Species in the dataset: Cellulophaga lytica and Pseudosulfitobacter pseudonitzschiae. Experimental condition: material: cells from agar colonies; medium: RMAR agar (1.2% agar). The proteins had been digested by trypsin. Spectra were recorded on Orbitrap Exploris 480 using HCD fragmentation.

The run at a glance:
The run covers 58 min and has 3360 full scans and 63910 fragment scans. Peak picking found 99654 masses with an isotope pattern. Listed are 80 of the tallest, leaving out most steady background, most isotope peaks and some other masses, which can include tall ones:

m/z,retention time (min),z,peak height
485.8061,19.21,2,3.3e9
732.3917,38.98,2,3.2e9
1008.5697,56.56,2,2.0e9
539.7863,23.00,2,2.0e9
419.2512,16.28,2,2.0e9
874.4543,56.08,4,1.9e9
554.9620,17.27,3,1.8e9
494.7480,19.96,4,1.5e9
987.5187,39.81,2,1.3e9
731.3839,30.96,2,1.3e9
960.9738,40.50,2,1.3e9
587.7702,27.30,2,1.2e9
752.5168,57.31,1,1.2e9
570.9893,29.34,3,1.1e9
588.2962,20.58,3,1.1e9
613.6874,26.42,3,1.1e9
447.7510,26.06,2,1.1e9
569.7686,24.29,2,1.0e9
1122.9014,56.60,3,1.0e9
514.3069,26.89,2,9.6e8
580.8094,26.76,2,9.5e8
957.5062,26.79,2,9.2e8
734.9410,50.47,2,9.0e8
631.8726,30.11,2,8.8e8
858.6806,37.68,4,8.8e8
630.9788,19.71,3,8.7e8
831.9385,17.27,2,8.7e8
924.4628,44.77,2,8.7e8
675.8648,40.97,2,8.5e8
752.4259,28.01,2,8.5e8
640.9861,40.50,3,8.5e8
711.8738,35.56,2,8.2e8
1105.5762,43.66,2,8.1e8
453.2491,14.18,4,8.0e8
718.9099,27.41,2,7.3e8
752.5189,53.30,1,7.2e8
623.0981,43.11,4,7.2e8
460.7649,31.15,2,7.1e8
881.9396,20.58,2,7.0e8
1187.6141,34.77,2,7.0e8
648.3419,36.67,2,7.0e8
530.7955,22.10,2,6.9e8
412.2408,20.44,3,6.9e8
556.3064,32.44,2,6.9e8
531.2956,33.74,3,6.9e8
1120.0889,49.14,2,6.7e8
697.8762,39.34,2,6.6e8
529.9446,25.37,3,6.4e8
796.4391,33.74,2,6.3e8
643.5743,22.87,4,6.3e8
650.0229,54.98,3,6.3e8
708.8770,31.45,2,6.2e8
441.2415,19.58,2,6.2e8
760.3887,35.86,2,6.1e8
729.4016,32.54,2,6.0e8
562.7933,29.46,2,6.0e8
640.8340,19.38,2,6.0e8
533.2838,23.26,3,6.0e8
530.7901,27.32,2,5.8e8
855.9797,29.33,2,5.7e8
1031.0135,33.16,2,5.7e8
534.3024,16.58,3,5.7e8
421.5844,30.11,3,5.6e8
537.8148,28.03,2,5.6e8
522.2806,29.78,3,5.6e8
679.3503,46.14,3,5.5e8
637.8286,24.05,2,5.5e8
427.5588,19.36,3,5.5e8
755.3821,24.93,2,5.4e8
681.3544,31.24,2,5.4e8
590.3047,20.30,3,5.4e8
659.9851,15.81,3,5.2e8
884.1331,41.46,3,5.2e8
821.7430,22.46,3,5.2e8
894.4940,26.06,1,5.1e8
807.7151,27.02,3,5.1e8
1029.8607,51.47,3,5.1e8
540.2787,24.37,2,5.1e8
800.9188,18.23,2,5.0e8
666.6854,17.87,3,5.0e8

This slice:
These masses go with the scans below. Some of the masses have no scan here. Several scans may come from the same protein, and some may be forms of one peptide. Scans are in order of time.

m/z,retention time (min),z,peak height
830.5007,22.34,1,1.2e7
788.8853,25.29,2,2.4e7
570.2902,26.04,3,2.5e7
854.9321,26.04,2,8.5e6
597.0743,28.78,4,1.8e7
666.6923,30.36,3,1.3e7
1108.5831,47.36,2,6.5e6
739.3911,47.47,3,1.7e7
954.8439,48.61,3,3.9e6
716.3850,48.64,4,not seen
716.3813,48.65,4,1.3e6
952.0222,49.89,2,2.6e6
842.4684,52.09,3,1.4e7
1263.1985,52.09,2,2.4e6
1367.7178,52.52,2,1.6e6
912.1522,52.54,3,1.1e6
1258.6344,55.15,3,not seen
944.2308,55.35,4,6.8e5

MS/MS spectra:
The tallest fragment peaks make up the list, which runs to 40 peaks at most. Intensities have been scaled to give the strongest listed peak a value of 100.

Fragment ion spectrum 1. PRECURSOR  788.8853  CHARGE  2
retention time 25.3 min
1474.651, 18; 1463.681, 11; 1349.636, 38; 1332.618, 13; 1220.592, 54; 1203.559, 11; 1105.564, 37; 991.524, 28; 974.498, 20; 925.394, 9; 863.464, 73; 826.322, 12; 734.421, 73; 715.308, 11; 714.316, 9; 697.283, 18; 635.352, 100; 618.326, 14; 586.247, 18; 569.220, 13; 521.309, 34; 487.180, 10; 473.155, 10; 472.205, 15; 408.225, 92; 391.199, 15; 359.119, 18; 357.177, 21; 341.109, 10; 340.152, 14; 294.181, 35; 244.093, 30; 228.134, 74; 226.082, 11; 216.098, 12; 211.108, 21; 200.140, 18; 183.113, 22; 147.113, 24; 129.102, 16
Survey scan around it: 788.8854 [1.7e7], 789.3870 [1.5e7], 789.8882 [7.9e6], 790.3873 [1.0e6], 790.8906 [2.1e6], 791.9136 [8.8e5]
Call: INEDNQEVNINFK
Est. probability: 99%
Marked peaks:
y1+ 147.11
y2+ 294.18
y3+ 408.23
y4+ 521.31
y5+ 635.35
y6+ 734.42
y7+ 863.46
y8+ 991.52
y9+ 1105.56
y10+ 1220.59
y11+ 1349.64
y12+ 1463.68
b2+ 228.13
b3+ 357.18
b4+ 472.21
b5+ 586.25
y1-H2O+ 129.10
y3-NH3+ 391.20
y5-NH3+ 618.33
y8-NH3+ 974.50
y10-NH3+ 1203.56
y11-NH3+ 1332.62
b2-NH3+ 211.11
b3-NH3+ 340.15
b5-NH3+ 569.22
b6-NH3+ 697.28
b7-NH3+ 826.32
b8-NH3+ 925.39
a2+ 200.14
int. NE-CO 216.10
int. NE-H2O 226.08
int. NE 244.09
int. NED-H2O 341.11
int. NED 359.12
int. EDNQ 487.18

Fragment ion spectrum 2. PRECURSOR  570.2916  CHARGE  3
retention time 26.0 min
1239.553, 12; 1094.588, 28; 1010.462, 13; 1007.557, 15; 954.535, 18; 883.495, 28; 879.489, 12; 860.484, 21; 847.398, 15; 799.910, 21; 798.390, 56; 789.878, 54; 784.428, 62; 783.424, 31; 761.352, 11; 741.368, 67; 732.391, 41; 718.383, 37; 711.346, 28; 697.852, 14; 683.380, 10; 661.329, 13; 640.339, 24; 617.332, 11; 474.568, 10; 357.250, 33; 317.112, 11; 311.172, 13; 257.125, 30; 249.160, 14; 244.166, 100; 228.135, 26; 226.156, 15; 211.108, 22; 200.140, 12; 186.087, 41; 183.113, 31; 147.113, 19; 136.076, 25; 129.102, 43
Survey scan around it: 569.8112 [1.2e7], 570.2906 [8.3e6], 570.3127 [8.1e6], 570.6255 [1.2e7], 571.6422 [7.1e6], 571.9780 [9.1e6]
Call: LNSDNASFKYPDLPK
Est. probability: 99%
Marked peaks:
y1+ 147.11
y2+ 244.17
y3+ 357.25
y6+ 732.39
y7+ 860.48
y8+ 1007.56
y9+ 1094.59
y11++ 640.34
y12++ 697.85
y13++ 741.37
y14++ 798.39
b2+ 228.14
y1-H2O+ 129.10
y2-H2O+ 226.16
y14-NH3++ 789.88
b2-NH3+ 211.11
a2+ 200.14
int. NA 186.09
int. NSD 317.11
Imm-Y 136.08

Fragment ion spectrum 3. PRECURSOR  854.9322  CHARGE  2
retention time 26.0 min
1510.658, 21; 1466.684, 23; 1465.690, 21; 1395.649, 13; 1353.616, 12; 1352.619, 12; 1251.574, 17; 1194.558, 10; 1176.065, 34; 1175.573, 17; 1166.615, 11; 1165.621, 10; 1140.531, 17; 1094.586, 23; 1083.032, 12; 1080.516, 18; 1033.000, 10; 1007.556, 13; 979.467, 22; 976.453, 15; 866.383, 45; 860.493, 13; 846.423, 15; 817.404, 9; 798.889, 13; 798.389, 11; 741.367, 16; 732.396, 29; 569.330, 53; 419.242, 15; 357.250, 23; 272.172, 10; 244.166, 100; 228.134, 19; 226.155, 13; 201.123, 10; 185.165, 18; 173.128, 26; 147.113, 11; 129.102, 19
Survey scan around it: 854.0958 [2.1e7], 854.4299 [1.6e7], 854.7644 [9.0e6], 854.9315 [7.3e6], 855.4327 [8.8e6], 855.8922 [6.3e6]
The same neutral mass as scan 2, in a different charge state and at about the same time. Recurring here: scan 2's y2+, y3+, y6+, y7+, y8+, y9+, y13++ and y14++.
Call: LNSDNASFKYPDLPK
Est. probability: 99%
Marked peaks:
y1+ 147.11
y2+ 244.17
y3+ 357.25
y5+ 569.33
y6+ 732.40
y7+ 860.49
y8+ 1007.56
y9+ 1094.59
y10+ 1165.62
y13++ 741.37
y14++ 798.39
b2+ 228.13
b10+ 1140.53
b12+ 1352.62
b13+ 1465.69
y1-H2O+ 129.10
y2-H2O+ 226.16
precursor-NH3++ 846.42
y14++ iso1 798.89
y10+ iso1 1166.62
b12+ iso1 1353.62
b13+ iso1 1466.68

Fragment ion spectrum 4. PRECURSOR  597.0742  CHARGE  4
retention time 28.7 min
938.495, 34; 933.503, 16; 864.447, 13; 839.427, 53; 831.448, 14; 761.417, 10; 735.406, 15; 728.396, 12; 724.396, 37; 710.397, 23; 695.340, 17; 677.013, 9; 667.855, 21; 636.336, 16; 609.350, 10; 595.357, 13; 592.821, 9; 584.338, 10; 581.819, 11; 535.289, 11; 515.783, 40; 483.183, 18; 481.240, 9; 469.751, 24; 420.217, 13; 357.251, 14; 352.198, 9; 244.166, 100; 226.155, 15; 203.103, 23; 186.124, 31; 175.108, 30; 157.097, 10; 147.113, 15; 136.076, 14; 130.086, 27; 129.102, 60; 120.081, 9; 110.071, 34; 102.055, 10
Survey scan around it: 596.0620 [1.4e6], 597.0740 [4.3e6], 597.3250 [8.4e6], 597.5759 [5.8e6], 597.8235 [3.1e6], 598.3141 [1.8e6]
Call: TTGKFTVEGKLDGIVDETHIPK
Est. probability: 99%
Marked peaks:
y1+ 147.11
y2+ 244.17
y3+ 357.25
y5+ 595.36
y6+ 724.40
y7+ 839.43
y7++ 420.22
y8+ 938.50
y8++ 469.75
y14++ 761.42
y20+++ 728.40
b2+ 203.10
b5+ 535.29
b6+ 636.34
b7+ 735.41
b8+ 864.45
b13++ 667.86
b16++ 831.45
b19+++ 677.01
y1-H2O+ 129.10
y1-NH3+ 130.09
y2-H2O+ 226.16
a2+ 175.11
precursor-NH3++++ 592.82
int. GK 186.12
int. THI 352.20
int. ETHI 481.24
int. DETH 483.18
Imm-E 102.06
Imm-H 110.07
Imm-F 120.08

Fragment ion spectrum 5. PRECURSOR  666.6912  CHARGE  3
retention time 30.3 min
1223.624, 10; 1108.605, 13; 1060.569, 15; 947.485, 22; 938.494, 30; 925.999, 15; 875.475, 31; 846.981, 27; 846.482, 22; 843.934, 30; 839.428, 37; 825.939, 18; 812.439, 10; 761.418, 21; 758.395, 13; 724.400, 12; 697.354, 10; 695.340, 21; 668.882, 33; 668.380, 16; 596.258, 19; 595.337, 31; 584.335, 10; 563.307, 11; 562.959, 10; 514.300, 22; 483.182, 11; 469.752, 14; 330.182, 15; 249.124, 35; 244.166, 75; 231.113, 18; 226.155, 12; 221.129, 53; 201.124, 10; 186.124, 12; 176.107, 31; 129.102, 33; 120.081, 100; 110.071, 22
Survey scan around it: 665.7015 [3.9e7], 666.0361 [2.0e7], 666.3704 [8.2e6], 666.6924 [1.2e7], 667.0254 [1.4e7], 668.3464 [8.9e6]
Relative to scan 4, the neutral mass is about 387.22 Da lighter. Recurring here: scan 4's y2+, y6+, y7+, y8+, y8++ and y14++. Moved by the same mass: scan 4's b6+ to 249.12 (b2+ here).
Call: FTVEGKLDGIVDETHIPK
Est. probability: 99%
Marked peaks:
y2+ 244.17
y6+ 724.40
y7+ 839.43
y8+ 938.49
y8++ 469.75
y10+ 1108.61
y11+ 1223.62
y14++ 761.42
y15++ 825.94
y16++ 875.48
y17++ 926.00
b2+ 249.12
b9+ 947.49
b10+ 1060.57
y1-H2O+ 129.10
y2-H2O+ 226.16
b2-H2O+ 231.11
b3-H2O+ 330.18
a2+ 221.13
int. GK 186.12
int. TV 201.12
int. DETH 483.18
Imm-H 110.07
Imm-F 120.08

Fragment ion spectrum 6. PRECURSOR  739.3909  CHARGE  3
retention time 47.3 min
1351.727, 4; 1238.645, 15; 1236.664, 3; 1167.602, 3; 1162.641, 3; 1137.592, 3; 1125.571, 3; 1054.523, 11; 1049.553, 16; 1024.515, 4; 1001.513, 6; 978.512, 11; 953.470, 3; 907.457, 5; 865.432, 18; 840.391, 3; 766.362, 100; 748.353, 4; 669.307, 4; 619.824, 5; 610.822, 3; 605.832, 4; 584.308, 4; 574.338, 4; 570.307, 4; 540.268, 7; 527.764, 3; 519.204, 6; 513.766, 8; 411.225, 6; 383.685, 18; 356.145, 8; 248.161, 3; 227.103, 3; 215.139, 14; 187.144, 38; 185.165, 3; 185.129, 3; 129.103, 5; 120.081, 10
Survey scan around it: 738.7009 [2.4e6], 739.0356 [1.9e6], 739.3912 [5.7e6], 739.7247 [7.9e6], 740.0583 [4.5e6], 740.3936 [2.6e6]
Call: TLSSEFKNFLALVPEEYTK
Est. probability: 99%
Marked peaks:
y2+ 248.16
y3+ 411.23
y4+ 540.27
y5+ 669.31
y6+ 766.36
y6++ 383.69
y7+ 865.43
y8+ 978.51
y9+ 1049.55
y10+ 1162.64
y17++ 1001.51
b2+ 215.14
b8+ 907.46
b9+ 1054.52
b9++ 527.76
b10+ 1167.60
b10++ 584.31
b11+ 1238.65
b11++ 619.82
b12+ 1351.73
y1-H2O+ 129.10
y6-H2O+ 748.35
b11-H2O++ 610.82
a2+ 187.14
int. LA 185.13
int. PE 227.10
int. PEE 356.15
Imm-F 120.08

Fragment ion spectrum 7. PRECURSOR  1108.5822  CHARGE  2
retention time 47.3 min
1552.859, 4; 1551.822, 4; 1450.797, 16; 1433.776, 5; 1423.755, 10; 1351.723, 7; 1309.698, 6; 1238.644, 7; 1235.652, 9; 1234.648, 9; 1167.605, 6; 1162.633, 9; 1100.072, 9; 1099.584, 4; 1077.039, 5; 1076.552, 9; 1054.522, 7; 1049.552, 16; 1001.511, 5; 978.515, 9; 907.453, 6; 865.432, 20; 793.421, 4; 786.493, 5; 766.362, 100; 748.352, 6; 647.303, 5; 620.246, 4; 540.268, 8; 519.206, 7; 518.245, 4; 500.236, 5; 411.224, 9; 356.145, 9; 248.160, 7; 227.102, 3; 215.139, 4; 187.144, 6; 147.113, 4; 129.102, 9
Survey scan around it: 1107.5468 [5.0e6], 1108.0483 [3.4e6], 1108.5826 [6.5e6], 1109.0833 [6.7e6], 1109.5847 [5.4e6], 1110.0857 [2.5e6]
The same neutral mass as scan 6, in a different charge state and at about the same time. The peaks in common include that scan's y3+, y4+, y6+, y7+, y8+, y9+, y10+ and y17++.
Call: TLSSEFKNFLALVPEEYTK
Est. probability: 99%
Marked peaks:
y1+ 147.11
y2+ 248.16
y3+ 411.22
y4+ 540.27
y6+ 766.36
y7+ 865.43
y8+ 978.52
y9+ 1049.55
y10+ 1162.63
y11+ 1309.70
y12+ 1423.76
y17++ 1001.51
b2+ 215.14
b5+ 518.25
b8+ 907.45
b9+ 1054.52
b10+ 1167.61
b11+ 1238.64
b12+ 1351.72
b13+ 1450.80
y1-H2O+ 129.10
y6-H2O+ 748.35
b5-H2O+ 500.24
b6-H2O+ 647.30
b13-NH3+ 1433.78
a2+ 187.14
precursor-NH3++ 1100.07
int. PE 227.10
int. PEE 356.15
int. PEEY 519.21

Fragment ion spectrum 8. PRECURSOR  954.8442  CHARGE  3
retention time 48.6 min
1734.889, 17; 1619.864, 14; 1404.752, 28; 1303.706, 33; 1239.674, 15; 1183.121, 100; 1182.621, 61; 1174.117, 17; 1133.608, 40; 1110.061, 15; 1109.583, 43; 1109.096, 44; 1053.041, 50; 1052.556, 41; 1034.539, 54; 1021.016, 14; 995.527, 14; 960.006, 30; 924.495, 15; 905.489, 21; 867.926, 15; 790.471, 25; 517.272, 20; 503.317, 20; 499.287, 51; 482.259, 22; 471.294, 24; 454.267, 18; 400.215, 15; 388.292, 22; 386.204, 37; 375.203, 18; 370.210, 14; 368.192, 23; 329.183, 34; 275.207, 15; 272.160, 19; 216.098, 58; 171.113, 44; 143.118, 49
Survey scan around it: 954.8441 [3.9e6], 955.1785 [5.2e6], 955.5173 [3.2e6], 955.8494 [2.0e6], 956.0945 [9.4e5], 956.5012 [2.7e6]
Call: AVTNIFINAAIDNTTGLVEDTSVDIKK
Est. probability: 99%
Marked peaks:
y2+ 275.21
y3+ 388.29
y4+ 503.32
y7+ 790.47
y8+ 905.49
y9+ 1034.54
y10+ 1133.61
y12+ 1303.71
y13+ 1404.75
y15+ 1619.86
y16+ 1734.89
y16++ 867.93
y17++ 924.50
y18++ 960.01
y19++ 995.53
y20++ 1052.56
y21++ 1109.10
y22++ 1182.62
b2+ 171.11
b3+ 272.16
b4+ 386.20
b5+ 499.29
y22-NH3++ 1174.12
b4-H2O+ 368.19
b5-NH3+ 482.26
a2+ 143.12
a5+ 471.29
int. TN 216.10
int. TNI 329.18
int. INAA 370.21
int. NIF 375.20
y22++ iso1 1183.12

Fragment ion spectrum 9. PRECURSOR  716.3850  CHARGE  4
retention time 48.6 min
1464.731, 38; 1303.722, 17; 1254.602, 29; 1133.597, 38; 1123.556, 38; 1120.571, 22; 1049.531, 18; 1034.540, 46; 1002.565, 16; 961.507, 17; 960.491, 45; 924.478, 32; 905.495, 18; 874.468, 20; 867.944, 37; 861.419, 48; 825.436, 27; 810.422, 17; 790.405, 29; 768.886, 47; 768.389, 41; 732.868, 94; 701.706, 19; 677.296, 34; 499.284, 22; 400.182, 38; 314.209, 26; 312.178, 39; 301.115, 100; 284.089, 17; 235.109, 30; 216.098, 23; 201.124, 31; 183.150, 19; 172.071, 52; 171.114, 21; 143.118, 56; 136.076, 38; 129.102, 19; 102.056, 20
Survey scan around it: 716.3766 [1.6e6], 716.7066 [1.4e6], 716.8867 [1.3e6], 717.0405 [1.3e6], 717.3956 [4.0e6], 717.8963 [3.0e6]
The same neutral mass as scan 8, in a different charge state and at about the same time. The peaks in common include scan 8's b2+, b5+, y8+, y9+, y10+, y12+, y16++ and y17++.
Call: AVTNIFINAAIDNTTGLVEDTSVDIKK
Est. probability: 90%
Marked peaks:
y8+ 905.50
y9+ 1034.54
y10+ 1133.60
y12+ 1303.72
y15++ 810.42
y16++ 867.94
y17++ 924.48
b2+ 171.11
b5+ 499.28
y1-H2O+ 129.10
a2+ 143.12
Imm-E 102.06
Probably mixed in: NGEVVIAPIMYVALSYDHR (3+), giving b2+ 172.07, b3+ 301.12, y2+ 312.18, b4+ 400.18, y7+ 861.42, y8+ 960.49, y9+ 1123.56, y10+ 1254.60, y12+ 1464.73

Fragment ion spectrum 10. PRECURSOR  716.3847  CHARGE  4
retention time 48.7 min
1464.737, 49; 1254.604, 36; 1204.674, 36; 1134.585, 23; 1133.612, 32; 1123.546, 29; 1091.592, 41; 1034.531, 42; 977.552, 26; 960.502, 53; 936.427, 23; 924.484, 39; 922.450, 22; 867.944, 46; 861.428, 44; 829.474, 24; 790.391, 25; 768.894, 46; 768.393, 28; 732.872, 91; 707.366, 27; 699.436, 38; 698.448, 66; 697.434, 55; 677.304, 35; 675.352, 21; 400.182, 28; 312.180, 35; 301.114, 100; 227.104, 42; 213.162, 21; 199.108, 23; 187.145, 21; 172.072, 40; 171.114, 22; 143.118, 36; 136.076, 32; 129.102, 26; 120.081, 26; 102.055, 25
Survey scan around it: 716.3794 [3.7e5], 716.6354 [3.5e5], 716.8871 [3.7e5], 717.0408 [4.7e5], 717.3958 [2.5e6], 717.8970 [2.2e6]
The same neutral mass as scan 8, at another charge and at about the same time. Recurring here: scan 8's b2+, y9+, y10+, y16++ and y17++.
Call: AVTNIFINAAIDNTTGLVEDTSVDIKK
Est. probability: 60%
Other possibilities: none of these - 40%
Marked peaks:
y9+ 1034.53
y10+ 1133.61
y16++ 867.94
y17++ 924.48
b2+ 171.11
y1-H2O+ 129.10
a2+ 143.12
Imm-E 102.06
Imm-F 120.08
Probably mixed in: NGEVVIAPIMYVALSYDHR (3+), giving b2+ 172.07, b3+ 301.11, y2+ 312.18, b4+ 400.18, y5+ 677.30, y6+ 790.39, y7+ 861.43, y10+ 1254.60, y12+ 1464.74

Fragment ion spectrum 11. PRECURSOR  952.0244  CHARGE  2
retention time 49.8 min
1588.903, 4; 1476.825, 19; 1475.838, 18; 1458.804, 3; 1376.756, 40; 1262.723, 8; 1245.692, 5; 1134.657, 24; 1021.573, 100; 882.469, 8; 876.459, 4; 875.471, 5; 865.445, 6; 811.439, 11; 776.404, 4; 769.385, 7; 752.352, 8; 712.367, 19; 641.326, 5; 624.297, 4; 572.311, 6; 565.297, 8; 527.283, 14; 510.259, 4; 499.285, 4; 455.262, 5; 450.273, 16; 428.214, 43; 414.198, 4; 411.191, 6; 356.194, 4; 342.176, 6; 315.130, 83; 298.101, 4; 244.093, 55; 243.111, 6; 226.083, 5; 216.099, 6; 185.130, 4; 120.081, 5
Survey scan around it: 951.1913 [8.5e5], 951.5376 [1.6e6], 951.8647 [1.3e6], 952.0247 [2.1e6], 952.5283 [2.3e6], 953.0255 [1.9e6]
Call: NEALVNQLPLVFDGFVK
Est. probability: 99%
Marked peaks:
y4+ 450.27
y5+ 565.30
y6+ 712.37
y7+ 811.44
y9+ 1021.57
y10+ 1134.66
y11+ 1262.72
y12+ 1376.76
y13+ 1475.84
y14+ 1588.90
b2+ 244.09
b3+ 315.13
b4+ 428.21
b5+ 527.28
b6+ 641.33
b7+ 769.39
b8+ 882.47
y11-NH3+ 1245.69
y13-NH3+ 1458.80
b2-H2O+ 226.08
b3-NH3+ 298.10
b4-NH3+ 411.19
b5-NH3+ 510.26
b6-NH3+ 624.30
b7-NH3+ 752.35
b8-NH3+ 865.45
a2+ 216.10
a5+ 499.29
int. AL 185.13
int. NQ 243.11
int. VNQ 342.18
int. NQL 356.19
int. LVNQ 455.26
int. PLVFD 572.31
Imm-F 120.08

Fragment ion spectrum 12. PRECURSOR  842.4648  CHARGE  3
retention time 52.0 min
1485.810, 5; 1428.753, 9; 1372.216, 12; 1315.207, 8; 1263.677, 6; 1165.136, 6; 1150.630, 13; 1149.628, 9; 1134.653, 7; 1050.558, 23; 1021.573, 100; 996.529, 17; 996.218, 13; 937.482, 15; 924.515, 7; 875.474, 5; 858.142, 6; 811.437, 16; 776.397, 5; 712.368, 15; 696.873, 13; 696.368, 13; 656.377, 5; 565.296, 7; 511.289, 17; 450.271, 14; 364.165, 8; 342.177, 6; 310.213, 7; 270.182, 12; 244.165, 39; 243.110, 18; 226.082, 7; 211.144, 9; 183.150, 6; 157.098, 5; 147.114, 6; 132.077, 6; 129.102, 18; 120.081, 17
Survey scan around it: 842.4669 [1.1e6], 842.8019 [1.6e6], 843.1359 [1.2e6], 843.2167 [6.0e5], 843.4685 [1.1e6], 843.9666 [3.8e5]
Against scan 11, this peptide measures about 622.34 Da heavier. The peaks in common include that scan's y4+, y5+, y6+, y7+, y9+ and y10+. Shifted by that mass: scan 11's b3+ to 937.48 (b8+ here), b4+ to 1050.56 (b9+ here), b5+ to 1149.63 (b10+ here), b6+ to 1263.68 (b11+ here).
Call: FSFLKNEALVNQLPLVFDGFVK
Est. probability: 99%
Marked peaks:
y1+ 147.11
y4+ 450.27
y5+ 565.30
y6+ 712.37
y7+ 811.44
y8+ 924.52
y9+ 1021.57
y9++ 511.29
y10+ 1134.65
b8+ 937.48
b9+ 1050.56
b10+ 1149.63
b11+ 1263.68
b12++ 696.37
y1-H2O+ 129.10
b3-H2O+ 364.17
int. LP-CO 183.15
int. LP 211.14
int. NQ 243.11
int. PLV 310.21
int. VNQ 342.18
Imm-F 120.08
b12++ iso1 696.87

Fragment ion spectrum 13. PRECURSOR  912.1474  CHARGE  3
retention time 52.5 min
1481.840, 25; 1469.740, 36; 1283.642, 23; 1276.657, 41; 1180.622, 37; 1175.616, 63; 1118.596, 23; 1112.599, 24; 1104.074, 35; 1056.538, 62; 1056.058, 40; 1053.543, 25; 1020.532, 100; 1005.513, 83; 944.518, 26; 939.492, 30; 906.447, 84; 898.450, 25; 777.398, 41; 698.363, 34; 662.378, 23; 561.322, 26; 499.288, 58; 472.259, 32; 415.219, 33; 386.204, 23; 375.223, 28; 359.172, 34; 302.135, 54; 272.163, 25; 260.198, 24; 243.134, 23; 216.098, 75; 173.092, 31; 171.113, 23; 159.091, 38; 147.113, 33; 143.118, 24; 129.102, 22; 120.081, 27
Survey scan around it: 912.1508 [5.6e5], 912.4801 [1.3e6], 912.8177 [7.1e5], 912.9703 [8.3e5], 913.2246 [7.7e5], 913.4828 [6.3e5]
Compared with scan 8, the neutral mass is about 128.09 Da lighter. Recurring here: that scan's b2+, b3+, b4+ and b5+. Moved by the same mass: scan 8's y2+ to 147.11 (y1+ here), y3+ to 260.20 (y2+ here), y4+ to 375.22 (y3+ here), y7+ to 662.38 (y6+ here), y8+ to 777.40 (y7+ here).
Call: AVTNIFINAAIDNTTGLVEDTSVDIK
Est. probability: 99%
Marked peaks:
y1+ 147.11
y2+ 260.20
y3+ 375.22
y5+ 561.32
y6+ 662.38
y7+ 777.40
y8+ 906.45
y9+ 1005.51
y10+ 1118.60
y11+ 1175.62
y12+ 1276.66
b2+ 171.11
b3+ 272.16
b4+ 386.20
b5+ 499.29
b9+ 944.52
y1-H2O+ 129.10
a2+ 143.12
int. TN 216.10
int. SVD 302.14
int. SVDI 415.22
Imm-F 120.08

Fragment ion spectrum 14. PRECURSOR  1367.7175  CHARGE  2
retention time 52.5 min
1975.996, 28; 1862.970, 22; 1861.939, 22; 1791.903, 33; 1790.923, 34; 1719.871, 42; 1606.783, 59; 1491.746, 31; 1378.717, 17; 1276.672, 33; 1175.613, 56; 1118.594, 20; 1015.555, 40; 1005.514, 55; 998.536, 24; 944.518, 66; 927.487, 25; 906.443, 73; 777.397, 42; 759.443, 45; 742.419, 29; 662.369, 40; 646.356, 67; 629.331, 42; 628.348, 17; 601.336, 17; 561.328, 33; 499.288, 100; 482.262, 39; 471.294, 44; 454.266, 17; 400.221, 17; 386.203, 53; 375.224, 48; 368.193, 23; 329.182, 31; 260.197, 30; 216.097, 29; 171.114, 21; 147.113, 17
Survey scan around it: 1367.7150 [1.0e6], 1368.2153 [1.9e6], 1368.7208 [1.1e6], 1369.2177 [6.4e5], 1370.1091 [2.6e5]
Same neutral mass as scan 13, in a different charge state and at about the same time. Shared peaks include that scan's y5+, y6+, y7+, y8+, y9+, y10+, y11+ and y12+.
Call: AVTNIFINAAIDNTTGLVEDTSVDIK
Est. probability: 99%
Marked peaks:
y1+ 147.11
y2+ 260.20
y3+ 375.22
y5+ 561.33
y6+ 662.37
y7+ 777.40
y8+ 906.44
y9+ 1005.51
y10+ 1118.59
y11+ 1175.61
y12+ 1276.67
y14+ 1491.75
y15+ 1606.78
y16+ 1719.87
y17+ 1790.92
y18+ 1861.94
y19+ 1976.00
b2+ 171.11
b4+ 386.20
b5+ 499.29
b6+ 646.36
b7+ 759.44
b9+ 944.52
b10+ 1015.56
b4-H2O+ 368.19
b5-NH3+ 482.26
b6-H2O+ 628.35
b6-NH3+ 629.33
b7-NH3+ 742.42
b9-NH3+ 927.49
b10-NH3+ 998.54
a5+ 471.29
int. TN 216.10
int. TNI 329.18

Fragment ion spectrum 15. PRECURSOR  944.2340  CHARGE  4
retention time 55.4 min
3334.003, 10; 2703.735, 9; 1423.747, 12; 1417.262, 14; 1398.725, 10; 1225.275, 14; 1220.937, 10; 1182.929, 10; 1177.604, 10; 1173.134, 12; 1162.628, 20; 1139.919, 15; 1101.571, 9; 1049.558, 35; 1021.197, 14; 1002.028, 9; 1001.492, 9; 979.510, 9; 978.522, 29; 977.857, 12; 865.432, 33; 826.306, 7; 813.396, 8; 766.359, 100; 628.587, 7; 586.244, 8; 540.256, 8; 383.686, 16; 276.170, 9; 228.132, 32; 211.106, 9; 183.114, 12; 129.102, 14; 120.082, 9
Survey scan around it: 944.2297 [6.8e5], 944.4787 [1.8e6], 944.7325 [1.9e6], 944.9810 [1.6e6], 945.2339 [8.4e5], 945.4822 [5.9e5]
Relative to scan 6, this peptide measures about 1557.76 Da heavier. Recurring here: scan 6's y4+, y6+, y6++, y7+, y8+, y9+, y10+ and y17++.
Call: INEDNQEVNINFKTLSSEFKNFLALVPEEYTK
Est. probability: 90%
Marked peaks:
y4+ 540.26
y6+ 766.36
y6++ 383.69
y7+ 865.43
y8+ 978.52
y9+ 1049.56
y10+ 1162.63
y12+ 1423.75
y17++ 1001.49
y25+++ 977.86
y28+++ 1101.57
y29+++ 1139.92
y30+++ 1182.93
y31+++ 1220.94
b2+ 228.13
b5+ 586.24
y1-H2O+ 129.10
b2-NH3+ 211.11
b7-NH3+ 826.31
int. FK 276.17
Imm-F 120.08

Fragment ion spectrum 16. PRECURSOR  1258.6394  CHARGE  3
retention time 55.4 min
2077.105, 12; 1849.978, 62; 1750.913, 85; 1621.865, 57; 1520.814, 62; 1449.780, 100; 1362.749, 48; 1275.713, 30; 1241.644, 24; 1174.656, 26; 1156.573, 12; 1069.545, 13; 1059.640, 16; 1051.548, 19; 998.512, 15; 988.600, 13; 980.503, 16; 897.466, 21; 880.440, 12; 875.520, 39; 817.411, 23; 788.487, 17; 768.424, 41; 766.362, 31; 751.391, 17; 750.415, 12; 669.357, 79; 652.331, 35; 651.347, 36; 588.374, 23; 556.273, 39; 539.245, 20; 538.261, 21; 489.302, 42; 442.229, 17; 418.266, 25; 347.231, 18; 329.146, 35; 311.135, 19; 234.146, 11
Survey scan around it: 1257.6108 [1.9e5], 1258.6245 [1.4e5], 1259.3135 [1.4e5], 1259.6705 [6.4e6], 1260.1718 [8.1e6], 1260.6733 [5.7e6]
Call: INEDNQEVNINFKTLSSEFKNFLALVPEEYTK
Est. probability: 60%
Other possibilities: none of these - 40%
Marked peaks:
y6+ 766.36

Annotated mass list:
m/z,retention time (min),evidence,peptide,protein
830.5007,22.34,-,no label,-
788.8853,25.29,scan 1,INEDNQEVNINFK,Putative outer membrane protein (F0RD54)
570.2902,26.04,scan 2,LNSDNASFKYPDLPK,Putative outer membrane protein (F0RD54)
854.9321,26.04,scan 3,LNSDNASFKYPDLPK,Putative outer membrane protein (F0RD54)
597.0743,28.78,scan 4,TTGKFTVEGKLDGIVDETHIPK,Putative outer membrane protein (F0RD54)
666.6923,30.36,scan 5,FTVEGKLDGIVDETHIPK,Putative outer membrane protein (F0RD54)
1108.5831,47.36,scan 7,TLSSEFKNFLALVPEEYTK,Putative outer membrane protein (F0RD54)
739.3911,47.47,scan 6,TLSSEFKNFLALVPEEYTK,Putative outer membrane protein (F0RD54)
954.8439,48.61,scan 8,AVTNIFINAAIDNTTGLVEDTSVDIKK,Putative outer membrane protein (F0RD54)
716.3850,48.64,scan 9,AVTNIFINAAIDNTTGLVEDTSVDIKK,Putative outer membrane protein (F0RD54)
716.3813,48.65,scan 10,AVTNIFINAAIDNTTGLVEDTSVDIKK (uncertain),"Putative outer membrane protein (F0RD54), if the peptide is right"
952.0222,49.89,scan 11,NEALVNQLPLVFDGFVK,Putative outer membrane protein (F0RD54)
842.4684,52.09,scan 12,FSFLKNEALVNQLPLVFDGFVK,Putative outer membrane protein (F0RD54)
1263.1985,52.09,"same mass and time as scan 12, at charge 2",FSFLKNEALVNQLPLVFDGFVK,Putative outer membrane protein (F0RD54)
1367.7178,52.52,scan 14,AVTNIFINAAIDNTTGLVEDTSVDIK,Putative outer membrane protein (F0RD54)
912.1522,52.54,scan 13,AVTNIFINAAIDNTTGLVEDTSVDIK,Putative outer membrane protein (F0RD54)
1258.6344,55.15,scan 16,INEDNQEVNINFKTLSSEFKNFLALVPEEYTK (uncertain),"Putative outer membrane protein (F0RD54), if the peptide is right"
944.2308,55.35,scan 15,INEDNQEVNINFKTLSSEFKNFLALVPEEYTK,Putative outer membrane protein (F0RD54)

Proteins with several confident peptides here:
- Scans 1, 2, 3, 4, 5, 6, 7, 8, 9, 11, 12, 13, 14 and 15: 10 peptides of Putative outer membrane protein (Celly_1932, F0RD54). These scans cover residues 235-288, 295-316 and 321-362 of its 912 residues. Scans 10 and 16 may belong here too.